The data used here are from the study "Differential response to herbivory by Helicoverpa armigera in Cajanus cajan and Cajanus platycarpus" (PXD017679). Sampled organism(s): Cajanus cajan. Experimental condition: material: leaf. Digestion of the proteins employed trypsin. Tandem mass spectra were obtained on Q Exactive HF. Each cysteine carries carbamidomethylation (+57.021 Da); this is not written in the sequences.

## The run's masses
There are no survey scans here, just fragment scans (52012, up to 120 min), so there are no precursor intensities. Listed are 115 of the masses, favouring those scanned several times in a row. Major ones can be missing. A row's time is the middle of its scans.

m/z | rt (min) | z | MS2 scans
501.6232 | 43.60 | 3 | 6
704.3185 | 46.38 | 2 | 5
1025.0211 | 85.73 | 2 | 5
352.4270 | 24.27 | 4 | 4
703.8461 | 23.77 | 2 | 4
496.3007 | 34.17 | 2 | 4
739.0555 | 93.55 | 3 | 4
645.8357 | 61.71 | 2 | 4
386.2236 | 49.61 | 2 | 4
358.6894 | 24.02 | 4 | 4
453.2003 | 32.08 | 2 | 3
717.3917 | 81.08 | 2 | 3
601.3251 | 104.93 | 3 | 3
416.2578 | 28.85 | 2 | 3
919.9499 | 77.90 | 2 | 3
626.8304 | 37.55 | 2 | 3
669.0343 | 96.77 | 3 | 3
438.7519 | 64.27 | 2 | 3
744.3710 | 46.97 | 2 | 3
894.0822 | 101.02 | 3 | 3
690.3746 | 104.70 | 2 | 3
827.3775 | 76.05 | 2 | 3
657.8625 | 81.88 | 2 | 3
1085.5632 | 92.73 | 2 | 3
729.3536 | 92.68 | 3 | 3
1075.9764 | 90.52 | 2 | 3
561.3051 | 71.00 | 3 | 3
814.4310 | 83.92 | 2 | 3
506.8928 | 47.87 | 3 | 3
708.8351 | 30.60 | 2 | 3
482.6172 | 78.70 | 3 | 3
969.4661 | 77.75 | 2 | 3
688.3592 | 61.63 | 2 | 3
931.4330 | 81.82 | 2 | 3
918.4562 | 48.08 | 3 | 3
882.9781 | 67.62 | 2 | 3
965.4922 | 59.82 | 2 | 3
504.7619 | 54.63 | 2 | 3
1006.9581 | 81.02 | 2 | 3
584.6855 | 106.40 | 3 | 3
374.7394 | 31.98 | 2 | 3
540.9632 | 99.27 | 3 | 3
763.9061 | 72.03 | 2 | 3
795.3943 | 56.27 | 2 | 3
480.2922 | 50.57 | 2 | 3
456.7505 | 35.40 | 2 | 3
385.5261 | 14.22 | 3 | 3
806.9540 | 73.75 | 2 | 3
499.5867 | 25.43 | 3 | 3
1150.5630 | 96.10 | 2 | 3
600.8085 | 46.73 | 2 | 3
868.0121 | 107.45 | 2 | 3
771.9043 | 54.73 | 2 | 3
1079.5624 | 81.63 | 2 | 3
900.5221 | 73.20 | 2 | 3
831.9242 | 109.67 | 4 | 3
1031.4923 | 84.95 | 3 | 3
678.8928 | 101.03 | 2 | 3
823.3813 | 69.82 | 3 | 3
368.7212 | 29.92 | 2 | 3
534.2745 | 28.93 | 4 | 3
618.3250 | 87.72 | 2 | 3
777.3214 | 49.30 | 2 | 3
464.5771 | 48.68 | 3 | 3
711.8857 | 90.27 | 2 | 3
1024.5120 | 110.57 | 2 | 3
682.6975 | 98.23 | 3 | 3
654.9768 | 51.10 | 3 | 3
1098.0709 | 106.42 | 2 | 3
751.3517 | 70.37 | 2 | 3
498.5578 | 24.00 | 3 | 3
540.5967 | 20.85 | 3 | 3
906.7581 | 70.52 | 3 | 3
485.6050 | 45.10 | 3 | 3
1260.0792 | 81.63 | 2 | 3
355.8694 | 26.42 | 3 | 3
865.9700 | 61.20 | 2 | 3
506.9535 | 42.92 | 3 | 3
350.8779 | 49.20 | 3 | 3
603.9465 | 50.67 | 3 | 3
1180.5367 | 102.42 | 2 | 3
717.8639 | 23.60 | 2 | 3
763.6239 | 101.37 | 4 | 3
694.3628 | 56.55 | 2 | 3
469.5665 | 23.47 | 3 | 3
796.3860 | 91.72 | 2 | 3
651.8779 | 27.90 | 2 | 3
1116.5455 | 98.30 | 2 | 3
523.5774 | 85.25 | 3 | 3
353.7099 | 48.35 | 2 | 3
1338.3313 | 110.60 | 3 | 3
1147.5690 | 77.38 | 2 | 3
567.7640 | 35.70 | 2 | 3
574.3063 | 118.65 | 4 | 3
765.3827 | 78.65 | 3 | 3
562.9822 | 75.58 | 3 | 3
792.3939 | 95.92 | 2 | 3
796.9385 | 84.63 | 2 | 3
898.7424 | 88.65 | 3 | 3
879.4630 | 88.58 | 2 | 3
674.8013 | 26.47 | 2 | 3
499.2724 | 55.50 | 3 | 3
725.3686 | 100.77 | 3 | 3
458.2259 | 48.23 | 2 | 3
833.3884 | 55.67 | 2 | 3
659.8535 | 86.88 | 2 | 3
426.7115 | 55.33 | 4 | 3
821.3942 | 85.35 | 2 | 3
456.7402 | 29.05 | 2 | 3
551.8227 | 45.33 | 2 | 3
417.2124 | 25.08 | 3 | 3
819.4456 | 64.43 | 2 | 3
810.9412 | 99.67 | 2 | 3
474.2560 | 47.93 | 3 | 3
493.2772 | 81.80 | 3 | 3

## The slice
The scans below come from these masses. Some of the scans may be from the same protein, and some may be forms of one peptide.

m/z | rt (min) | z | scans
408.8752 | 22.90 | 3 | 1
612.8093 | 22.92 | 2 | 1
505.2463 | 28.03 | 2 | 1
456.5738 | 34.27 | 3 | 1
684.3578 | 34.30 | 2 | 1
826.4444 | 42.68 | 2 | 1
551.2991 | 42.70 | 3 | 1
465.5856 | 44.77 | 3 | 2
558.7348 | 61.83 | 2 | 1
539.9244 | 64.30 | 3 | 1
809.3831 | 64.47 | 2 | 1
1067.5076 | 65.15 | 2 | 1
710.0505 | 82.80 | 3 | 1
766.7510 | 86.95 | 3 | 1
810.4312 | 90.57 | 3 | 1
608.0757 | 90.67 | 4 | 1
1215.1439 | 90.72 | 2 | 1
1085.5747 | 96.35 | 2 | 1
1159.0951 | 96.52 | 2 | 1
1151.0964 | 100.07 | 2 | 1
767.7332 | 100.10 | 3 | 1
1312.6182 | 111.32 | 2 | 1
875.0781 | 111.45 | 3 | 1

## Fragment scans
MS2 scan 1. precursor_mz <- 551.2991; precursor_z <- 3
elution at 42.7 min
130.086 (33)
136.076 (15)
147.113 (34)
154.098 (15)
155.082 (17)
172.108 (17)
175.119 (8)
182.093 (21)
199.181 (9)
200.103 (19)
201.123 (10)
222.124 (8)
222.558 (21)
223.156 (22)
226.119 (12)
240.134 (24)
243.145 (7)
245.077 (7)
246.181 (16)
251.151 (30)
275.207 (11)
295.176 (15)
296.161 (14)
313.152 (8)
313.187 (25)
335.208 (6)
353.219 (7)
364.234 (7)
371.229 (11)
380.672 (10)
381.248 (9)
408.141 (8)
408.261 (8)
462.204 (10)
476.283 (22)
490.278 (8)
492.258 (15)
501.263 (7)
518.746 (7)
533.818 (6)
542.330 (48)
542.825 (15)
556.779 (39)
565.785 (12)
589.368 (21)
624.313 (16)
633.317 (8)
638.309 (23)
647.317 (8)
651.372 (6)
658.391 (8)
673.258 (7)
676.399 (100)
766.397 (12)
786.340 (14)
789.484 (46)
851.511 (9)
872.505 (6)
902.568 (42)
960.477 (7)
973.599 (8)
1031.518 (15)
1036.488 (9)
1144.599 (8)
Ranked matches:
  EKIHLAGHDEYIVK - firm
Assigned peaks: 130.086 is y1-NH3; 136.076 is immonium Y; 147.113 is y1; 240.134 is b2-H2O; 246.181 is y2; 353.219 is b3-H2O; 364.234 is IHL internal; 371.229 is b3; 408.141 is DEY internal; 490.278 is b4-H2O; 492.258 is b9-H2O 2+; 501.263 is b9 2+; 556.779 is b10-H2O 2+; 565.785 is b10 2+; 638.309 is b11-H2O 2+; 647.317 is b11 2+; 651.372 is y5; 766.397 is y6; 960.477 is y8; 1031.518 is y9; 1144.599 is y10
Likely co-fragmented peptide: QALISLSNKK, charge 2, m/z 551.34; its peaks: 200.103 is b2; 275.207 is y2; 313.187 is b3; 476.283 is y4; 589.368 is y5; 676.399 is y6; 789.484 is y7; 902.568 is y8; 973.599 is y9

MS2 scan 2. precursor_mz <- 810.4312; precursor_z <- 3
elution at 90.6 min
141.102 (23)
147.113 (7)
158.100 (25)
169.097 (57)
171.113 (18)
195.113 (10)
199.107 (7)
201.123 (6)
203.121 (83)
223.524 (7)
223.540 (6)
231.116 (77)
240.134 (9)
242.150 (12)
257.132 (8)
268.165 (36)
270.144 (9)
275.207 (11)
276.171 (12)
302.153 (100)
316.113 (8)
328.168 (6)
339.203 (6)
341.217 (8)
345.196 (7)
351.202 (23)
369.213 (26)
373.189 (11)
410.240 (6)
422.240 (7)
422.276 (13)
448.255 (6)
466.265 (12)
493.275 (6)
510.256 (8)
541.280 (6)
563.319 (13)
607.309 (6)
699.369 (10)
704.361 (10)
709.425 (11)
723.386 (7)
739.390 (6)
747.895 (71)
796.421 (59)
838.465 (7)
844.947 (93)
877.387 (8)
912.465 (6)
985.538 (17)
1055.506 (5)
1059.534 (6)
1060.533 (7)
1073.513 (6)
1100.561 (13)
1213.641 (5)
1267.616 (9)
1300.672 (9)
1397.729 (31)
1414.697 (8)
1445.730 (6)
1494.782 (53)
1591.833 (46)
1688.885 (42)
Ranked matches:
  MVAAPAVTPPPPSLDFETSVFKK - firm
Assigned peaks: 141.102 is AP-CO internal; 147.113 is y1; 169.097 is AP internal; 171.113 is VA internal; 195.113 is PP internal; 199.107 is TP internal; 201.123 is VT internal; 203.121 is a2; 231.116 is b2; 240.134 is AAP internal; 242.150 is VAA internal; 268.165 is PAV internal; 275.207 is y2; 276.171 is FK internal; 302.153 is b3; 339.203 is VAAP internal; 345.196 is a4; 369.213 is PAVT internal; 373.189 is b4; 422.276 is y3; 466.265 is PAVTP internal; 493.275 is y8 2+; 510.256 is PPSLD internal; 541.280 is b6; 563.319 is PAVTPP internal; 607.309 is PPPSLD internal; 699.369 is y12 2+; 709.425 is y6; 723.386 is b8-H2O; 747.895 is y13 2+; 796.421 is y14 2+; 844.947 is y15 2+; 985.538 is y8; 1100.561 is y9; 1213.641 is y10; 1300.672 is y11; 1397.729 is y12; 1494.782 is y13; 1688.885 is y15

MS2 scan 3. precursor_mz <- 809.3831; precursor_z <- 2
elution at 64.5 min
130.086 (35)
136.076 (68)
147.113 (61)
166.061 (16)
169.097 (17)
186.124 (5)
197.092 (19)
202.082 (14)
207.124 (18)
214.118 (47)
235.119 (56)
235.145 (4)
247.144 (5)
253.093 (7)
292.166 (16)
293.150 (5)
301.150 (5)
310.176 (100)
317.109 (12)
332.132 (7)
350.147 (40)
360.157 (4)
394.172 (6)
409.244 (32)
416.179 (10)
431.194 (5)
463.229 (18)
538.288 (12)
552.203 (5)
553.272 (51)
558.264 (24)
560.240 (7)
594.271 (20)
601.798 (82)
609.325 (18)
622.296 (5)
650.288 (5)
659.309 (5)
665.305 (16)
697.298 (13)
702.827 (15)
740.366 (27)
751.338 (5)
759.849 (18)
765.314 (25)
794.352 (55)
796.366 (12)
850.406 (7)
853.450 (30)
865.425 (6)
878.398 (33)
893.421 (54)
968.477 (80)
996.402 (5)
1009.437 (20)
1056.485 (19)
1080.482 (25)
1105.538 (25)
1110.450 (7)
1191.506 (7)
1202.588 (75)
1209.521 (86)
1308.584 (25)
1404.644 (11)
Ranked matches:
  VNSDPHDIMAEVYK - firm
Assigned peaks: 130.086 is y1-NH3; 136.076 is immonium Y; 147.113 is y1; 186.124 is a2; 197.092 is b2-NH3; 202.082 is NS internal; 207.124 is PH-CO internal; 214.118 is b2; 235.119 is PH internal; 253.093 is HD internal; 292.166 is y2-H2O; 293.150 is y2-NH3; 301.150 is b3; 310.176 is y2; 317.109 is NSD internal; 350.147 is DPH internal; 360.157 is DIM internal; 409.244 is y3; 416.179 is b4; 431.194 is b8-NH3 2+; 463.229 is PHDI internal; 538.288 is y4; 553.272 is y9 2+; 594.271 is PHDIM internal; 601.798 is y10 2+; 609.325 is y5; 622.296 is a6; 650.288 is b6; 659.309 is y11 2+; 665.305 is PHDIMA internal; 702.827 is y12 2+; 740.366 is y6; 751.338 is y13-NH3 2+; 759.849 is y13 2+; 765.314 is b7; 850.406 is a8; 853.450 is y7; 878.398 is b8; 968.477 is y8; 1009.437 is b9; 1080.482 is b10; 1105.538 is y9; 1191.506 is b11-H2O; 1202.588 is y10; 1209.521 is b11; 1308.584 is b12; 1404.644 is y12

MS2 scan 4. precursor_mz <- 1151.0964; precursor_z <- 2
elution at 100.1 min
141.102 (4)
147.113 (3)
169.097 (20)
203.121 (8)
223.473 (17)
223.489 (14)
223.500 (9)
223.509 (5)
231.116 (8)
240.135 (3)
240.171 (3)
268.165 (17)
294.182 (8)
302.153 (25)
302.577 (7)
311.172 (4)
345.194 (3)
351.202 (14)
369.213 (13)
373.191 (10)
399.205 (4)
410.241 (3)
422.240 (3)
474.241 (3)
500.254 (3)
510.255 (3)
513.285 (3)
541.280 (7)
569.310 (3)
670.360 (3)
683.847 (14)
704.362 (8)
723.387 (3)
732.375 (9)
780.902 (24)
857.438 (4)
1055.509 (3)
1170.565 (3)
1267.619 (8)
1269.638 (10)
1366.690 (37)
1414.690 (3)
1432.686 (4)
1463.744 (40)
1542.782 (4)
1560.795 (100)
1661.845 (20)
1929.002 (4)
Compared with scan 2, this peptide measures about 128.09 Da lighter. Shared peaks include that scan's b2, b3, b4, b6 and y1. Shifted by that mass, divided by the ion's charge: scan 2's y3 to 294.182 (y2 here), y8 to 857.438 (y7 here), y12 to 1269.638 (y11 here), y13 to 1366.690 (y12 here), y13 2+ to 683.847 (y12 2+ here).
Ranked matches:
  MVAAPAVTPPPPSLDFETSVFK - firm
Assigned peaks: 141.102 is AP-CO internal; 147.113 is y1; 169.097 is AP internal; 203.121 is a2; 231.116 is b2; 240.135 is AAP internal; 268.165 is PAV internal; 294.182 is y2; 302.153 is b3; 311.172 is AAPA internal; 345.194 is a4; 369.213 is PAVT internal; 373.191 is b4; 510.255 is PPSLD internal; 513.285 is a6; 541.280 is b6; 683.847 is y12 2+; 723.387 is b8-H2O; 732.375 is y13 2+; 780.902 is y14 2+; 857.438 is y7; 1269.638 is y11; 1366.690 is y12; 1463.744 is y13; 1542.782 is y14-H2O; 1560.795 is y14; 1661.845 is y15; 1929.002 is y18

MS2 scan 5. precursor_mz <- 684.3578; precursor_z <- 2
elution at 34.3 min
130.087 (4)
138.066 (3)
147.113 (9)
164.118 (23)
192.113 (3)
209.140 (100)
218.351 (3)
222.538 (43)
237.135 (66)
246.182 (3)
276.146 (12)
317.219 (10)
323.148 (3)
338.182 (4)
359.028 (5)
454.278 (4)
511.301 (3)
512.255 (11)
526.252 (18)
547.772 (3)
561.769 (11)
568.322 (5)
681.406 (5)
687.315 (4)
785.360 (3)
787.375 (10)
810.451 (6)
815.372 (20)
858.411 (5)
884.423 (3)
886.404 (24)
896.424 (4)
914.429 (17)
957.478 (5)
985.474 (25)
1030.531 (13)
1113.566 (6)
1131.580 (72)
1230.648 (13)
Ranked matches:
  HVTGYELGGHAVK - firm
Assigned peaks: 130.087 is y1-NH3; 147.113 is y1; 209.140 is a2; 237.135 is b2; 246.182 is y2; 317.219 is y3; 323.148 is GGHA internal; 338.182 is b3; 454.278 is y4; 511.301 is y5; 526.252 is b10 2+; 561.769 is b11 2+; 568.322 is y6; 681.406 is y7; 687.315 is b6; 810.451 is y8; 896.424 is b9-H2O; 914.429 is b9; 1030.531 is y10; 1113.566 is y11-H2O; 1131.580 is y11; 1230.648 is y12

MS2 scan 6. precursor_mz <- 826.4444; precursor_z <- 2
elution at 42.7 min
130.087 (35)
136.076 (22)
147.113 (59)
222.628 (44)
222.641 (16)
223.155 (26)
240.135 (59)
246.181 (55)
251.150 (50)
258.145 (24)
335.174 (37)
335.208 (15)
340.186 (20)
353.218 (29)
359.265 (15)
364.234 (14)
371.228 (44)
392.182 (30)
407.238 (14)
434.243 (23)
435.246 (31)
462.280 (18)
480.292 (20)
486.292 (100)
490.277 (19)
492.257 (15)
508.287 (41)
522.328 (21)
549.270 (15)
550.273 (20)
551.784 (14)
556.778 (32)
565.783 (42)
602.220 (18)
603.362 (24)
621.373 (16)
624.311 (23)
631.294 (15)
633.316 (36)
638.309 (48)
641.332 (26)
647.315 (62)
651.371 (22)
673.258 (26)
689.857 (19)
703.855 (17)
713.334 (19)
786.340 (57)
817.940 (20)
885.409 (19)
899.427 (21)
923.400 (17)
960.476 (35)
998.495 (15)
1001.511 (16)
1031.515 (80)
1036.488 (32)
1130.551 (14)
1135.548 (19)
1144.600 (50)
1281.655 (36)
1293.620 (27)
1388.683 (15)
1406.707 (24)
Same neutral mass as scan 1, in a different charge state and at about the same time. Recurring here: that scan's b10 2+, b11 2+, y1, y2, y5, y8, y9 and y10.
Ranked matches:
  EKIHLAGHDEYIVK - firm
Assigned peaks: 130.087 is y1-NH3; 136.076 is immonium Y; 147.113 is y1; 223.155 is IH-CO internal; 240.135 is b2-H2O; 246.181 is y2; 251.150 is IH internal; 258.145 is b2; 353.218 is b3-H2O; 359.265 is y3; 364.234 is IHL internal; 371.228 is b3; 480.292 is a4; 490.277 is b4-H2O; 492.257 is b9-H2O 2+; 508.287 is b4; 522.328 is y4; 556.778 is b10-H2O 2+; 565.783 is b10 2+; 603.362 is b5-H2O; 621.373 is b5; 638.309 is b11-H2O 2+; 641.332 is y11 2+; 647.315 is b11 2+; 651.371 is y5; 703.855 is b12 2+; 960.476 is y8; 1001.511 is b9; 1031.515 is y9; 1130.551 is b10; 1144.600 is y10; 1281.655 is y11; 1293.620 is b11; 1388.683 is b12-H2O; 1406.707 is b12

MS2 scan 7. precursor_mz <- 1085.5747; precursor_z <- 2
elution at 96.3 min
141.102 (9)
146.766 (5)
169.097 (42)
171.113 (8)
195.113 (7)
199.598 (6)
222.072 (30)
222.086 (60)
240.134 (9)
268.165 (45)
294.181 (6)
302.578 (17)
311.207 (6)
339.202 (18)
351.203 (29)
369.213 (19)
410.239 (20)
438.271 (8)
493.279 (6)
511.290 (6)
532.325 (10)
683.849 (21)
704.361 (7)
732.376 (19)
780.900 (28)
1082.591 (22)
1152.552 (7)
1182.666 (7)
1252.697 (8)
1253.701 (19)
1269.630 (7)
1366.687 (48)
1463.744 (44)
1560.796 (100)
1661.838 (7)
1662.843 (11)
Relative to scan 4, this peptide measures about 131.04 Da lighter. Shared peaks include scan 4's y11, y12, y12 2+, y13, y13 2+, y14, y14 2+ and y15. Shifted by that mass: scan 4's b3 to 171.113 (b2 here), b6 to 410.239 (b5 here).
Ranked matches:
  VAAPAVTPPPPSLDFETSVFK - good
Assigned peaks: 141.102 is AP-CO internal; 169.097 is AP internal; 171.113 is b2; 195.113 is PP internal; 240.134 is AAP internal; 268.165 is PAV internal; 294.181 is y2; 311.207 is a4; 339.202 is b4; 369.213 is PAVT internal; 410.239 is b5; 683.849 is y12 2+; 732.376 is y13 2+; 780.900 is y14 2+; 1269.630 is y11; 1366.687 is y12; 1463.744 is y13; 1560.796 is y14; 1661.838 is y15; 1662.843 is y15 iso1

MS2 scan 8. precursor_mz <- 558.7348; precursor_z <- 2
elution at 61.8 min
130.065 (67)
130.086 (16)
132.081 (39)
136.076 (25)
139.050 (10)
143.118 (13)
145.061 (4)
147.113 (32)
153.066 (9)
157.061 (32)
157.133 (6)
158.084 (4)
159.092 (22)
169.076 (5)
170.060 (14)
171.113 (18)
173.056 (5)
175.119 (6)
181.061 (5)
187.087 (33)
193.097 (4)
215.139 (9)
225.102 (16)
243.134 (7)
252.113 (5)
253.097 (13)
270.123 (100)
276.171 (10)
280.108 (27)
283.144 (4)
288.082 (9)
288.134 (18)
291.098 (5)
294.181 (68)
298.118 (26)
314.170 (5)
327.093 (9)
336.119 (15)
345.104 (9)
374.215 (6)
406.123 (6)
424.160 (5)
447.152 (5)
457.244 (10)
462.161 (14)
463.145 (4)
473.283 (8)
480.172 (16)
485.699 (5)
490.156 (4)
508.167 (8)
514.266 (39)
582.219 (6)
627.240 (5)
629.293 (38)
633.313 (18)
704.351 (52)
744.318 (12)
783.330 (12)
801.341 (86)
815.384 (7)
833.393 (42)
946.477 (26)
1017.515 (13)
Ranked matches:
  EWGDDGYFK - firm
Assigned peaks: 130.086 is y1-NH3; 136.076 is immonium Y; 147.113 is y1; 159.092 is immonium W; 276.171 is y2-H2O; 288.082 is GDD internal; 288.134 is a2; 294.181 is y2; 298.118 is b2-H2O; 336.119 is DGY internal; 345.104 is GDDG internal; 457.244 is y3; 485.699 is y8-NH3 2+; 514.266 is y4; 629.293 is y5; 744.318 is y6; 783.330 is y7-H2O; 801.341 is y7
Likely co-fragmented peptide: VALEACVQAR, charge 2, m/z 558.79; its peaks: 171.113 is b2; 175.119 is y1; 374.215 is y3; 473.283 is y4; 633.313 is y5; 704.351 is y6; 833.393 is y7; 946.477 is y8; 1017.515 is y9

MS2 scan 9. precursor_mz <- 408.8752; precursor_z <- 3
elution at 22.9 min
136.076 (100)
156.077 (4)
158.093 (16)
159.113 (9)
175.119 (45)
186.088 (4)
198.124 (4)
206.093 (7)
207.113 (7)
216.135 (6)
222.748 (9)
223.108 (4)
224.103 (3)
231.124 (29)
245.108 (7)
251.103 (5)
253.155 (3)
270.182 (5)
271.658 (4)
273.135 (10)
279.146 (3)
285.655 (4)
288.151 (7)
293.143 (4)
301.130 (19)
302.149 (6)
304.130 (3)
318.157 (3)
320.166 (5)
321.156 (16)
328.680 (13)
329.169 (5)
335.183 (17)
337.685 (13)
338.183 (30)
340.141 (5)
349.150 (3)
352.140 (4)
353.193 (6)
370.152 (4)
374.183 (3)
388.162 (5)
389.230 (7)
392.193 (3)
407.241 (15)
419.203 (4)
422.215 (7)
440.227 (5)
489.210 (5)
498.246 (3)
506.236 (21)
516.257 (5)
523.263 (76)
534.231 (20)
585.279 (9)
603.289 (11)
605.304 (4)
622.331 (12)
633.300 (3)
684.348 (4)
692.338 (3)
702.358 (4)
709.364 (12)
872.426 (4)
Ranked matches:
  SKHYSVNAYR - firm
Assigned peaks: 136.076 is immonium Y; 158.093 is y1-NH3; 175.119 is y1; 186.088 is NA internal; 198.124 is b2-H2O; 216.135 is b2; 223.108 is YS-CO internal; 251.103 is YS internal; 273.135 is HY-CO internal; 293.143 is b5-H2O 2+; 301.130 is HY internal; 302.149 is b5 2+; 321.156 is y2-NH3; 335.183 is b3-H2O; 338.183 is y2; 349.150 is NAY internal; 353.193 is b3; 370.152 is HYS-H2O internal; 388.162 is HYS internal; 392.193 is y3-NH3; 498.246 is b4-H2O; 506.236 is y4-NH3; 516.257 is b4; 523.263 is y4; 585.279 is b5-H2O; 603.289 is b5; 605.304 is y5-NH3; 622.331 is y5; 684.348 is b6-H2O; 692.338 is y6-NH3; 702.358 is b6; 709.364 is y6; 872.426 is y7

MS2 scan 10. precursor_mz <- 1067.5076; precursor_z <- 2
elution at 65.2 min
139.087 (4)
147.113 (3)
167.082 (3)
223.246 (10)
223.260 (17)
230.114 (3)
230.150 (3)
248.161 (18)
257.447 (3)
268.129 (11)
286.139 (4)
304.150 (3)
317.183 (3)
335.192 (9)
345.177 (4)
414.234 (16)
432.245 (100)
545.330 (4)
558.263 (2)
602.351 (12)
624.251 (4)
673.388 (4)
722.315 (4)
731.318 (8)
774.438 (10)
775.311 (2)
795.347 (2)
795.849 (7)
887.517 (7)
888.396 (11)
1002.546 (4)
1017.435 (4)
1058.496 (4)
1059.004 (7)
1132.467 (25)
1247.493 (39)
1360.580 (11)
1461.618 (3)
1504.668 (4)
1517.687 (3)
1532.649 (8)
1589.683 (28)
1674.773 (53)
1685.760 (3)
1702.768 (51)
Ranked matches: not identified

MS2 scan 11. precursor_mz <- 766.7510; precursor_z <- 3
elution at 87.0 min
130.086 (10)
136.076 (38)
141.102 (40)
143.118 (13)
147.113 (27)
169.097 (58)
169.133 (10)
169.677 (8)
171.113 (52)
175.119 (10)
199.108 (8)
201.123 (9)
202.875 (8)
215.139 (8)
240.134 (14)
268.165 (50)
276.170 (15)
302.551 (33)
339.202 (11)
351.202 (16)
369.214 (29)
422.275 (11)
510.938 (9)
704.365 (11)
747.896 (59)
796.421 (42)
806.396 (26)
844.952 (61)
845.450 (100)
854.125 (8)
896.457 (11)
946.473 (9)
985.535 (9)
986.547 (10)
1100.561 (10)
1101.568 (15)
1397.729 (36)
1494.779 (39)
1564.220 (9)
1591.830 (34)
Compared with scan 7, this peptide measures about 128.10 Da heavier. Shared peaks include that scan's b2 and b4. Moved by the same mass, divided by the ion's charge: that scan's y2 to 422.275 (y3 here), y11 to 1397.729 (y12 here), y12 to 1494.779 (y13 here), y12 2+ to 747.896 (y13 2+ here), y13 to 1591.830 (y14 here).
Ranked matches:
  VAAPAVTPPPPSLDFETSVFKK - good
Assigned peaks: 130.086 is y1-NH3; 141.102 is AP-CO internal; 143.118 is a2; 147.113 is y1; 169.097 is AP internal; 171.113 is b2; 199.108 is TP internal; 201.123 is VT internal; 240.134 is AAP internal; 268.165 is PAV internal; 276.170 is FK internal; 339.202 is b4; 369.214 is PAVT internal; 422.275 is y3; 747.896 is y13 2+; 796.421 is y14 2+; 844.952 is y15 2+; 845.450 is y15 2+ iso1; 985.535 is y8; 986.547 is y8 iso1; 1100.561 is y9; 1397.729 is y12; 1494.779 is y13; 1591.830 is y14

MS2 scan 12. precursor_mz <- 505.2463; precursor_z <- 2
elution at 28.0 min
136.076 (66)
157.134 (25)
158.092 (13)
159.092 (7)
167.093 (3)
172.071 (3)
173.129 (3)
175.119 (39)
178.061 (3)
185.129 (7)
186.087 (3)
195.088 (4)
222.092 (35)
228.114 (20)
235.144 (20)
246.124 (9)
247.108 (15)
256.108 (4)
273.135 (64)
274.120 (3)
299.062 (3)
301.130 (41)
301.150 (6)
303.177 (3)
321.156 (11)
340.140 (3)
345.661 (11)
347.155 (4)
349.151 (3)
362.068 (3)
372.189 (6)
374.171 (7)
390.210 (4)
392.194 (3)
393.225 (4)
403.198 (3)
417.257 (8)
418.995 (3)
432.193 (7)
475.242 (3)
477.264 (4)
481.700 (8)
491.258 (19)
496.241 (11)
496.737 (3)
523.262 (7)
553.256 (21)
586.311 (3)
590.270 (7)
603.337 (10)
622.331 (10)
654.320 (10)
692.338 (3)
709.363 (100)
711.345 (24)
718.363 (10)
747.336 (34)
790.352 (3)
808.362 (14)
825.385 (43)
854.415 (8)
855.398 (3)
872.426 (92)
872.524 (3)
Against scan 9, this peptide measures about 215.13 Da lighter. The peaks in common include that scan's y1, y4, y5, y6 and y7. Moved by the same mass: scan 9's b4 to 301.130 (b2 here).
Ranked matches:
  HYSVNAYR - firm
Assigned peaks: 136.076 is immonium Y; 158.092 is y1-NH3; 175.119 is y1; 186.087 is NA internal; 273.135 is a2; 301.130 is b2; 301.150 is SVN internal; 321.156 is y2-NH3; 349.151 is NAY internal; 372.189 is SVNA internal; 392.194 is y3-NH3; 496.241 is p-H2O 2+; 496.737 is p-NH3 2+; 523.262 is y4; 622.331 is y5; 692.338 is y6-NH3; 709.363 is y6; 854.415 is y7-H2O; 855.398 is y7-NH3; 872.426 is y7

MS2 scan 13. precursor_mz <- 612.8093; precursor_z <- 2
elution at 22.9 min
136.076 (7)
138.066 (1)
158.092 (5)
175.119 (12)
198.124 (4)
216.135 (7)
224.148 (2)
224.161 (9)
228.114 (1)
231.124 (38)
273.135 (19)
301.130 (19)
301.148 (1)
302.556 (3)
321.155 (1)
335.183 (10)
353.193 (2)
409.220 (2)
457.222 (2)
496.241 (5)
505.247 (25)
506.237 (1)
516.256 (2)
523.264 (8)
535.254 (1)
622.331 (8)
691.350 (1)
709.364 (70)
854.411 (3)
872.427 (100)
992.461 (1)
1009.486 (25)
The same neutral mass as scan 9, at another charge and at about the same time. Recurring here: that scan's b2, b3, b4, y1, y4, y5, y6 and y7.
Ranked matches:
  SKHYSVNAYR - firm
Assigned peaks: 136.076 is immonium Y; 158.092 is y1-NH3; 175.119 is y1; 198.124 is b2-H2O; 216.135 is b2; 273.135 is HY-CO internal; 301.130 is HY internal; 321.155 is y2-NH3; 335.183 is b3-H2O; 353.193 is b3; 409.220 is y3; 496.241 is y8-H2O 2+; 505.247 is y8 2+; 506.237 is y4-NH3; 516.256 is b4; 523.264 is y4; 622.331 is y5; 691.350 is y6-H2O; 709.364 is y6; 854.411 is y7-H2O; 872.427 is y7; 992.461 is y8-NH3; 1009.486 is y8

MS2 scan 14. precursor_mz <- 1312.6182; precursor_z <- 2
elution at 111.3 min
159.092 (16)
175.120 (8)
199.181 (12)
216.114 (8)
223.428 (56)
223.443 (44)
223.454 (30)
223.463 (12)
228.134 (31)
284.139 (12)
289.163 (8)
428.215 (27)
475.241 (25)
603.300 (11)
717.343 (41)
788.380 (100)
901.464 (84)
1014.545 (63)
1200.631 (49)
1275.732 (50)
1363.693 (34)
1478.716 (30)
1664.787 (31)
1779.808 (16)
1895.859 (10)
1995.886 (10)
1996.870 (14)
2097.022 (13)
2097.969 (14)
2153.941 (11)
Ranked matches:
  LIGWGTTDDGEDYWLLANQWNR via the M+1 peak - firm
Assigned peaks: 159.092 is immonium W; 175.120 is y1; 199.181 is a2; 289.163 is y2; 475.241 is y3; 603.300 is y4; 717.343 is y5; 788.380 is y6; 901.464 is y7; 1014.545 is y8; 1200.631 is y9; 1363.693 is y10; 1478.716 is y11; 1664.787 is y13; 1779.808 is y14; 1995.886 is y16; 2153.941 is y18

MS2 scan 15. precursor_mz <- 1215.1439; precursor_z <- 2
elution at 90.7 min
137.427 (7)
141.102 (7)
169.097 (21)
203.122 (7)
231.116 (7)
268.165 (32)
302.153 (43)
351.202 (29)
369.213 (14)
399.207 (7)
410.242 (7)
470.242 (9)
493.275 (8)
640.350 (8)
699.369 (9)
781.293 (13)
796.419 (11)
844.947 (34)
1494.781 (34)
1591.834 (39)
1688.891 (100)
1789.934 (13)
Same neutral mass as scan 2, in a different charge state and at about the same time. Shared peaks include that scan's b2, b3, y12 2+, y13, y14 2+, y15 and y15 2+.
Ranked matches:
  MVAAPAVTPPPPSLDFETSVFKK - good
Assigned peaks: 141.102 is AP-CO internal; 169.097 is AP internal; 203.122 is a2; 231.116 is b2; 268.165 is PAV internal; 302.153 is b3; 369.213 is PAVT internal; 470.242 is b5; 640.350 is b7; 699.369 is y12 2+; 796.419 is y14 2+; 844.947 is y15 2+; 1494.781 is y13; 1688.891 is y15; 1789.934 is y16

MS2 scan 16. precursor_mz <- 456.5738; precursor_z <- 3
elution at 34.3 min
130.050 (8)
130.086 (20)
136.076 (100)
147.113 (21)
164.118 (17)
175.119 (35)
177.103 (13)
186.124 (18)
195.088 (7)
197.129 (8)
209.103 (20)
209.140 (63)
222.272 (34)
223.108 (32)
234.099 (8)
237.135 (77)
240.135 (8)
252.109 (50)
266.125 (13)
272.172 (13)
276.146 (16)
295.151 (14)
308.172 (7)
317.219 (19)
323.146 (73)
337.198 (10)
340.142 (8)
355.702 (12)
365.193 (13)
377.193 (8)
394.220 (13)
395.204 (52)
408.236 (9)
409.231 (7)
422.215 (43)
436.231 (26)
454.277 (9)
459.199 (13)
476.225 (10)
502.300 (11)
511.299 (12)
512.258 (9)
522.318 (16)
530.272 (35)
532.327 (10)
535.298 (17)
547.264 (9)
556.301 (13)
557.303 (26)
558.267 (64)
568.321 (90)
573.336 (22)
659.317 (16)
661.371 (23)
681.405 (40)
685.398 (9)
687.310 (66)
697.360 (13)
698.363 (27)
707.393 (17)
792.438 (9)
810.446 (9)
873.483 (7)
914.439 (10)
The same neutral mass as scan 5, at another charge and at about the same time. The peaks in common include scan 5's b9, y1, y3, y4, y5, y6, y7 and y8.
Ranked matches:
  HVTGYELGGHAVK - firm
Assigned peaks: 130.086 is y1-NH3; 136.076 is immonium Y; 147.113 is y1; 195.088 is GH internal; 209.103 is HA internal; 209.140 is a2; 237.135 is b2; 252.109 is GGH internal; 266.125 is GHA internal; 308.172 is HAV internal; 317.219 is y3; 323.146 is GGHA internal; 365.193 is LGGH internal; 377.193 is b4-H2O; 395.204 is b4; 454.277 is y4; 511.299 is y5; 530.272 is a5; 558.267 is b5; 568.321 is y6; 659.317 is a6; 681.405 is y7; 687.310 is b6; 792.438 is y8-H2O; 810.446 is y8; 914.439 is b9

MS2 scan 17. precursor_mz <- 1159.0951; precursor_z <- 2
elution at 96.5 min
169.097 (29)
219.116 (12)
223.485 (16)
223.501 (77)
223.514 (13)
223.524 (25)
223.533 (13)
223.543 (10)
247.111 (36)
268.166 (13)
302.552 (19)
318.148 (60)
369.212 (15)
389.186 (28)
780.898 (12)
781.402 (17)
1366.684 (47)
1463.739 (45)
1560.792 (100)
Relative to scan 4, this peptide measures about 16.00 Da heavier. Shared peaks include scan 4's y12, y13, y14 and y14 2+. Shifted by that mass: scan 4's b2 to 247.111, b3 to 318.148, b4 to 389.186.
Ranked matches:
  M[Oxidation]VAAPAVTPPPPSLDFETSVFK - good
Assigned peaks: 169.097 is AP internal; 219.116 is a2; 247.111 is b2; 268.166 is PAV internal; 318.148 is b3; 369.212 is PAVT internal; 389.186 is b4; 780.898 is y14 2+; 781.402 is y14 2+ iso1; 1366.684 is y12; 1463.739 is y13; 1560.792 is y14

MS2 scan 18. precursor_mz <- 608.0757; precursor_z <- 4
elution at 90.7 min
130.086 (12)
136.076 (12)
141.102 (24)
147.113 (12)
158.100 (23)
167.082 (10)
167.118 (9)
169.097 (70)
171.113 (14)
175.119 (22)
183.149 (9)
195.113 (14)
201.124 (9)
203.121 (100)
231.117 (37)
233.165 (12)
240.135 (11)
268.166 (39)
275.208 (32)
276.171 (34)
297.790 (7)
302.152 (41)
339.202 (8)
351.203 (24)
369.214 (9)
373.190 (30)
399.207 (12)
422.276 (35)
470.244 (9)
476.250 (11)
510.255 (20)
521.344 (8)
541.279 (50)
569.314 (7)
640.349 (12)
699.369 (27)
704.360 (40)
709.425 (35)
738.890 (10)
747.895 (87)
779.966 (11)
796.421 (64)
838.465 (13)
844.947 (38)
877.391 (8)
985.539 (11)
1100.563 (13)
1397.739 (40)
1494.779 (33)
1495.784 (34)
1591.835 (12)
Same neutral mass as scan 15, at another charge and at about the same time. Shared peaks include scan 15's b2, b3, b5, b7, y12 2+, y13, y14 2+ and y15 2+.
Ranked matches:
  MVAAPAVTPPPPSLDFETSVFKK - firm
Assigned peaks: 130.086 is y1-NH3; 141.102 is AP-CO internal; 147.113 is y1; 167.118 is PP-CO internal; 169.097 is AP internal; 171.113 is VA internal; 195.113 is PP internal; 201.124 is VT internal; 203.121 is a2; 231.117 is b2; 240.135 is AAP internal; 268.166 is PAV internal; 275.208 is y2; 276.171 is FK internal; 302.152 is b3; 339.202 is VAAP internal; 369.214 is PAVT internal; 373.190 is b4; 422.276 is y3; 470.244 is b5; 476.250 is PPPPS internal; 510.255 is PPSLD internal; 521.344 is y4; 541.279 is b6; 640.349 is b7; 699.369 is y12 2+; 709.425 is y6; 738.890 is y13-H2O 2+; 747.895 is y13 2+; 796.421 is y14 2+; 844.947 is y15 2+; 985.539 is y8; 1100.563 is y9; 1397.739 is y12; 1494.779 is y13; 1495.784 is y13 iso1; 1591.835 is b16

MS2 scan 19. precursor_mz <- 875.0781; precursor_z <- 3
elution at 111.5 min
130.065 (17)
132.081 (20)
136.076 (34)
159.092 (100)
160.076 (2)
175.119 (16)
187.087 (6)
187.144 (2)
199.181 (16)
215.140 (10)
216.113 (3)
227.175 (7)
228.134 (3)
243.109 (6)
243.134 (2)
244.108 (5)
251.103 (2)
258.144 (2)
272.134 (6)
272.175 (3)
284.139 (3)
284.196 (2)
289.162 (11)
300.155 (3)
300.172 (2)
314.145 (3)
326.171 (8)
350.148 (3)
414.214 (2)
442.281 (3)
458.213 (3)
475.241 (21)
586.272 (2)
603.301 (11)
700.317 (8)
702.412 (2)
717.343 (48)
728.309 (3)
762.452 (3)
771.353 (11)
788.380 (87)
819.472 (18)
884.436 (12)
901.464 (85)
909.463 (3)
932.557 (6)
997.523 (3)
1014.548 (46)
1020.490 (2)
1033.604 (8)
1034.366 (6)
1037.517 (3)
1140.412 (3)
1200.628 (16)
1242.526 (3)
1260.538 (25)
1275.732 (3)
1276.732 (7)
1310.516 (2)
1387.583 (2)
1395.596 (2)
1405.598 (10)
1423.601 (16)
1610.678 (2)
Ranked matches:
  LIGWGTTDDGEDYWLLANQWNR - firm
Assigned peaks: 136.076 is immonium Y; 159.092 is immonium W; 175.119 is y1; 199.181 is a2; 216.113 is GW-CO internal; 227.175 is b2; 243.109 is NQ internal; 244.108 is GW internal; 272.134 is y2-NH3; 272.175 is WL-CO internal; 284.196 is b3; 289.162 is y2; 300.172 is WL internal; 314.145 is ANQ internal; 350.148 is YW internal; 414.214 is IGWG internal; 458.213 is y3-NH3; 475.241 is y3; 586.272 is y4-NH3; 603.301 is y4; 700.317 is y5-NH3; 717.343 is y5; 771.353 is y6-NH3; 788.380 is y6; 884.436 is y7-NH3; 901.464 is y7; 997.523 is y8-NH3; 1014.548 is y8; 1200.628 is y9; 1242.526 is b12-H2O; 1260.538 is b12; 1405.598 is b13-H2O; 1423.601 is b13

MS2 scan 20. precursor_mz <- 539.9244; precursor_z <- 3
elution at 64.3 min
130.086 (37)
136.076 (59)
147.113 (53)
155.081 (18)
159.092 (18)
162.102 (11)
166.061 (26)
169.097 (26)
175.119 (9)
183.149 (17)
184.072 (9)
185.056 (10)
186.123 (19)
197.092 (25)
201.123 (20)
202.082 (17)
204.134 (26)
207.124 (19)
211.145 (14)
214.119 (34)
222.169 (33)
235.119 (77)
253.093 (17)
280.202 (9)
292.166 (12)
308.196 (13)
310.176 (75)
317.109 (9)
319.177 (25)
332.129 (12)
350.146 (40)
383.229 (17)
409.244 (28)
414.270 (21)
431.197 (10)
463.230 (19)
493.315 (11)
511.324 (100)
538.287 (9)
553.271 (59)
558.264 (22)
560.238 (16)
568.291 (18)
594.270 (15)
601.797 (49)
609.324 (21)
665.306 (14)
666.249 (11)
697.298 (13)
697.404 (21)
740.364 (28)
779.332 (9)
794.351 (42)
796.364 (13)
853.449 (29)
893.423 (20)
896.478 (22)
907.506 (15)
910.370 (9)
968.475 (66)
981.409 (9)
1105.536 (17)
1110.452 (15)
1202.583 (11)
The same neutral mass as scan 3, in a different charge state and at about the same time. Shared peaks include that scan's y5, y6, y7, y8, y9, y9 2+, y10 and y10 2+.
Ranked matches:
  VNSDPHDIMAEVYK - firm
Assigned peaks: 130.086 is y1-NH3; 136.076 is immonium Y; 147.113 is y1; 184.072 is NS-H2O internal; 186.123 is a2; 197.092 is b2-NH3; 202.082 is NS internal; 207.124 is PH-CO internal; 214.119 is b2; 235.119 is PH internal; 253.093 is HD internal; 292.166 is y2-H2O; 310.176 is y2; 317.109 is NSD internal; 332.129 is MAE internal; 350.146 is DPH internal; 409.244 is y3; 431.197 is DIMA internal; 463.230 is PHDI internal; 538.287 is y4; 553.271 is y9 2+; 594.270 is PHDIM internal; 601.797 is y10 2+; 609.324 is y5; 665.306 is PHDIMA internal; 740.364 is y6; 853.449 is y7; 968.475 is y8; 1105.536 is y9; 1202.583 is y10

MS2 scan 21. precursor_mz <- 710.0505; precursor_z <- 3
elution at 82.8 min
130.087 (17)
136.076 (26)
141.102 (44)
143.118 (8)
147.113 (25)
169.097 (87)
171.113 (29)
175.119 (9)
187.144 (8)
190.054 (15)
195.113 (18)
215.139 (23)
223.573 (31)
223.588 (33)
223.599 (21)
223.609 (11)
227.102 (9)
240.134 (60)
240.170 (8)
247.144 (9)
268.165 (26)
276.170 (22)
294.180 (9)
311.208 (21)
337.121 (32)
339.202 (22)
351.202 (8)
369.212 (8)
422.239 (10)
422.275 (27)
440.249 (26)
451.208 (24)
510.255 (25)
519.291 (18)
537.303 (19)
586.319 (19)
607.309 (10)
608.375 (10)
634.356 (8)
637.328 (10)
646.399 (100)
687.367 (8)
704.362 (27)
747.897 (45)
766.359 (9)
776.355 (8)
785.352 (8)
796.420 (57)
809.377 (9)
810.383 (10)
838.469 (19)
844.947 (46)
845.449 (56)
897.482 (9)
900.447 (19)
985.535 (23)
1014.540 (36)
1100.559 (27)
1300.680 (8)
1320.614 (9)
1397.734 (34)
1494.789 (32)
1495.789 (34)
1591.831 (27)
Relative to scan 11, the neutral mass is about 170.10 Da lighter. Shared peaks include that scan's y8, y9, y12, y13, y13 2+, y14, y14 2+ and y15 2+. Shifted by that mass: scan 11's b4 to 169.097 (b2 here).
Ranked matches:
  APAVTPPPPSLDFETSVFKK - good
Assigned peaks: 130.087 is y1-NH3; 141.102 is a2; 143.118 is AV-CO internal; 147.113 is y1; 169.097 is b2; 171.113 is AV internal; 195.113 is PP internal; 240.134 is b3; 247.144 is VF internal; 268.165 is PAV internal; 276.170 is FK internal; 311.208 is a4; 339.202 is b4; 369.212 is PAVT internal; 422.239 is b5-H2O; 422.275 is y3; 440.249 is b5; 510.255 is PPSLD internal; 519.291 is b6-H2O; 537.303 is b6; 607.309 is PPPSLD internal; 608.375 is y5; 634.356 is b7; 747.897 is y13 2+; 796.420 is y14 2+; 838.469 is y7; 844.947 is y15 2+; 845.449 is y15 2+ iso1; 897.482 is b10-H2O; 985.535 is y8; 1100.559 is y9; 1300.680 is y11; 1397.734 is y12; 1494.789 is y13; 1495.789 is y13 iso1; 1591.831 is y14

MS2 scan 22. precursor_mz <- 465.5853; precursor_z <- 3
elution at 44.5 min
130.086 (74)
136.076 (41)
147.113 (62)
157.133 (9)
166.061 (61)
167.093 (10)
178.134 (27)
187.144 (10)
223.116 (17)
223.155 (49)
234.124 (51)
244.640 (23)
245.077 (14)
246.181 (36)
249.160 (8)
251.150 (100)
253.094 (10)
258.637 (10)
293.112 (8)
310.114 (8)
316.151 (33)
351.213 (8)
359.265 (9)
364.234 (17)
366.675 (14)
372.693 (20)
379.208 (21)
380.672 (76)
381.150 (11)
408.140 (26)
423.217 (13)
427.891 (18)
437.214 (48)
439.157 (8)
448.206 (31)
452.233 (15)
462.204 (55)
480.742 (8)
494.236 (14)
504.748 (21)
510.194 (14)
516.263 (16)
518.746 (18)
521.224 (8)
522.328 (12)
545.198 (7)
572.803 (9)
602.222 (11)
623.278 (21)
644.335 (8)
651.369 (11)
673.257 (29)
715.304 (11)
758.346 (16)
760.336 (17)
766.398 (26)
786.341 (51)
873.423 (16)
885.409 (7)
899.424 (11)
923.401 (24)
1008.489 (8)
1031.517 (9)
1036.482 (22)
Relative to scan 6, this peptide measures about 257.14 Da lighter. Recurring here: scan 6's y1, y2, y3, y4, y5 and y9. Moved by the same mass, divided by the ion's charge: that scan's b4 to 251.150 (b2 here), b5 to 364.234 (b3 here), b10 to 873.423 (b8 here), b10 2+ to 437.214 (b8 2+ here), b11 to 1036.482 (b9 here).
Ranked matches:
  IHLAGHDEYIVK - firm
Assigned peaks: 130.086 is y1-NH3; 136.076 is immonium Y; 147.113 is y1; 223.155 is a2; 245.077 is DE internal; 246.181 is y2; 251.150 is b2; 253.094 is HD internal; 293.112 is EY internal; 310.114 is GHD internal; 359.265 is y3; 364.234 is b3; 372.693 is b7 2+; 379.208 is HLAG internal; 381.150 is AGHD internal; 408.140 is DEY internal; 427.891 is y11 3+; 437.214 is b8 2+; 439.157 is GHDE internal; 452.233 is y7 2+; 480.742 is y8 2+; 516.263 is y9 2+; 518.746 is b9 2+; 521.224 is DEYI internal; 522.328 is y4; 545.198 is HDEY internal; 572.803 is y10 2+; 651.369 is y5; 766.398 is y6; 873.423 is b8; 1008.489 is a9; 1031.517 is y9; 1036.482 is b9

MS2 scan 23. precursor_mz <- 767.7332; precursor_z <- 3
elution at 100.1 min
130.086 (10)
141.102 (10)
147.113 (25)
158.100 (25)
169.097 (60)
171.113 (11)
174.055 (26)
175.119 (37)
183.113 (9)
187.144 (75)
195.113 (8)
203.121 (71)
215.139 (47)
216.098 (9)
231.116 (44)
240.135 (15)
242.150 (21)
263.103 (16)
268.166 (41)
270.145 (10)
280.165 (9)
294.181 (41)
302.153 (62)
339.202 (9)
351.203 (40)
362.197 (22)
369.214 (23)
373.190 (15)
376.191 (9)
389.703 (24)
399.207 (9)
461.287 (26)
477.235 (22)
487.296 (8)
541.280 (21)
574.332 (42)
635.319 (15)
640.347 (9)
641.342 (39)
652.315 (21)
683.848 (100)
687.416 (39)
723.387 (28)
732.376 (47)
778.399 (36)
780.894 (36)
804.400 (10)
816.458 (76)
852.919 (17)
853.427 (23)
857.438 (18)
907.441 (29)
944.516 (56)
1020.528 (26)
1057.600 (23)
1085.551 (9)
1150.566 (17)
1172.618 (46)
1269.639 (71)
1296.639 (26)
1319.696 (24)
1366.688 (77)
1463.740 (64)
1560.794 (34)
The same neutral mass as scan 4, in a different charge state and at about the same time. The peaks in common include that scan's y7, y11, y12, y12 2+, y13, y13 2+, y14 and y14 2+.
Ranked matches:
  MVAAPAVTPPPPSLDFETSVFK - firm
Assigned peaks: 130.086 is y1-NH3; 141.102 is AP-CO internal; 147.113 is y1; 169.097 is AP internal; 171.113 is VA internal; 195.113 is PP internal; 203.121 is a2; 231.116 is b2; 240.135 is AAP internal; 242.150 is VAA internal; 263.103 is DF internal; 268.166 is PAV internal; 294.181 is y2; 302.153 is b3; 339.202 is VAAP internal; 369.214 is PAVT internal; 373.190 is b4; 541.280 is b6; 635.319 is y11 2+; 640.347 is b7; 683.848 is y12 2+; 723.387 is b8-H2O; 732.376 is y13 2+; 780.894 is y14 2+; 857.438 is y7; 1085.551 is y9; 1269.639 is y11; 1366.688 is y12; 1463.740 is y13; 1560.794 is y14
Likely co-fragmented peptide: TLFDLQEISAQIR, charge 2, m/z 767.42; its peaks: 175.119 is y1; 215.139 is b2; 477.235 is b4; 487.296 is y4; 574.332 is y5; 687.416 is y6; 816.458 is y7; 944.516 is y8; 1057.600 is y9; 1319.696 is y11

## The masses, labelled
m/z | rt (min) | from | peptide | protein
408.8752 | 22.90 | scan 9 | SKHYSVNAYR | Cathepsin B (A0A151TXA7)
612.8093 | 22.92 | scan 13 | SKHYSVNAYR | Cathepsin B (A0A151TXA7)
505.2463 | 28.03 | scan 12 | HYSVNAYR | Cathepsin B (A0A151TXA7)
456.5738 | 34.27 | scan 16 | HVTGYELGGHAVK | Cathepsin B (A0A151TXA7)
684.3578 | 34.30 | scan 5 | HVTGYELGGHAVK | Cathepsin B (A0A151TXA7)
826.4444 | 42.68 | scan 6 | EKIHLAGHDEYIVK | Ketol-acid reductoisomerase, chloroplastic (A0A151S497)
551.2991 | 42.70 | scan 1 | EKIHLAGHDEYIVK | Ketol-acid reductoisomerase, chloroplastic (A0A151S497)
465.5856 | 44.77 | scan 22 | IHLAGHDEYIVK | Ketol-acid reductoisomerase, chloroplastic (A0A151S497)
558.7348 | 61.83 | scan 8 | EWGDDGYFK | Cathepsin B (A0A151TXA7)
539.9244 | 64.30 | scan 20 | VNSDPHDIMAEVYK | Cathepsin B (A0A151TXA7)
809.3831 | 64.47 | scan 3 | VNSDPHDIMAEVYK | Cathepsin B (A0A151TXA7)
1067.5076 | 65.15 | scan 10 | unassigned | -
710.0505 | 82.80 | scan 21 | APAVTPPPPSLDFETSVFKK | Ketol-acid reductoisomerase, chloroplastic (A0A151S497)
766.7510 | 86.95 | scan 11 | VAAPAVTPPPPSLDFETSVFKK | Ketol-acid reductoisomerase, chloroplastic (A0A151S497)
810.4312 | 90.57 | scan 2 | MVAAPAVTPPPPSLDFETSVFKK | Ketol-acid reductoisomerase, chloroplastic (A0A151S497)
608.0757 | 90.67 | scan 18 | MVAAPAVTPPPPSLDFETSVFKK | Ketol-acid reductoisomerase, chloroplastic (A0A151S497)
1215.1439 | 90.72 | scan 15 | MVAAPAVTPPPPSLDFETSVFKK | Ketol-acid reductoisomerase, chloroplastic (A0A151S497)
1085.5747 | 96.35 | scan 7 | VAAPAVTPPPPSLDFETSVFK | Ketol-acid reductoisomerase, chloroplastic (A0A151S497)
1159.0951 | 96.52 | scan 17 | M[Oxidation]VAAPAVTPPPPSLDFETSVFK | Ketol-acid reductoisomerase, chloroplastic (A0A151S497)
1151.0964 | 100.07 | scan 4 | MVAAPAVTPPPPSLDFETSVFK | Ketol-acid reductoisomerase, chloroplastic (A0A151S497)
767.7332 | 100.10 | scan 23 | MVAAPAVTPPPPSLDFETSVFK | Ketol-acid reductoisomerase, chloroplastic (A0A151S497)
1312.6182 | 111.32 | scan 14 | LIGWGTTDDGEDYWLLANQWNR via the M+1 peak | Cathepsin B (A0A151TXA7)
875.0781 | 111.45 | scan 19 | LIGWGTTDDGEDYWLLANQWNR | Cathepsin B (A0A151TXA7)

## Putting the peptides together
- Scans 1, 2, 4, 6, 7, 11, 15, 17, 18, 21, 22 and 23: 7 peptides of Ketol-acid reductoisomerase, chloroplastic (KK1_028645, A0A151S497). These scans cover residues 51-87 of its 576 residues.
- Scans 3, 5, 8, 9, 12, 13, 14, 16, 19 and 20: 6 peptides of Cathepsin B (KK1_010972, A0A151TXA7). These scans cover residues 228-251 and 275-318 of its 359 residues.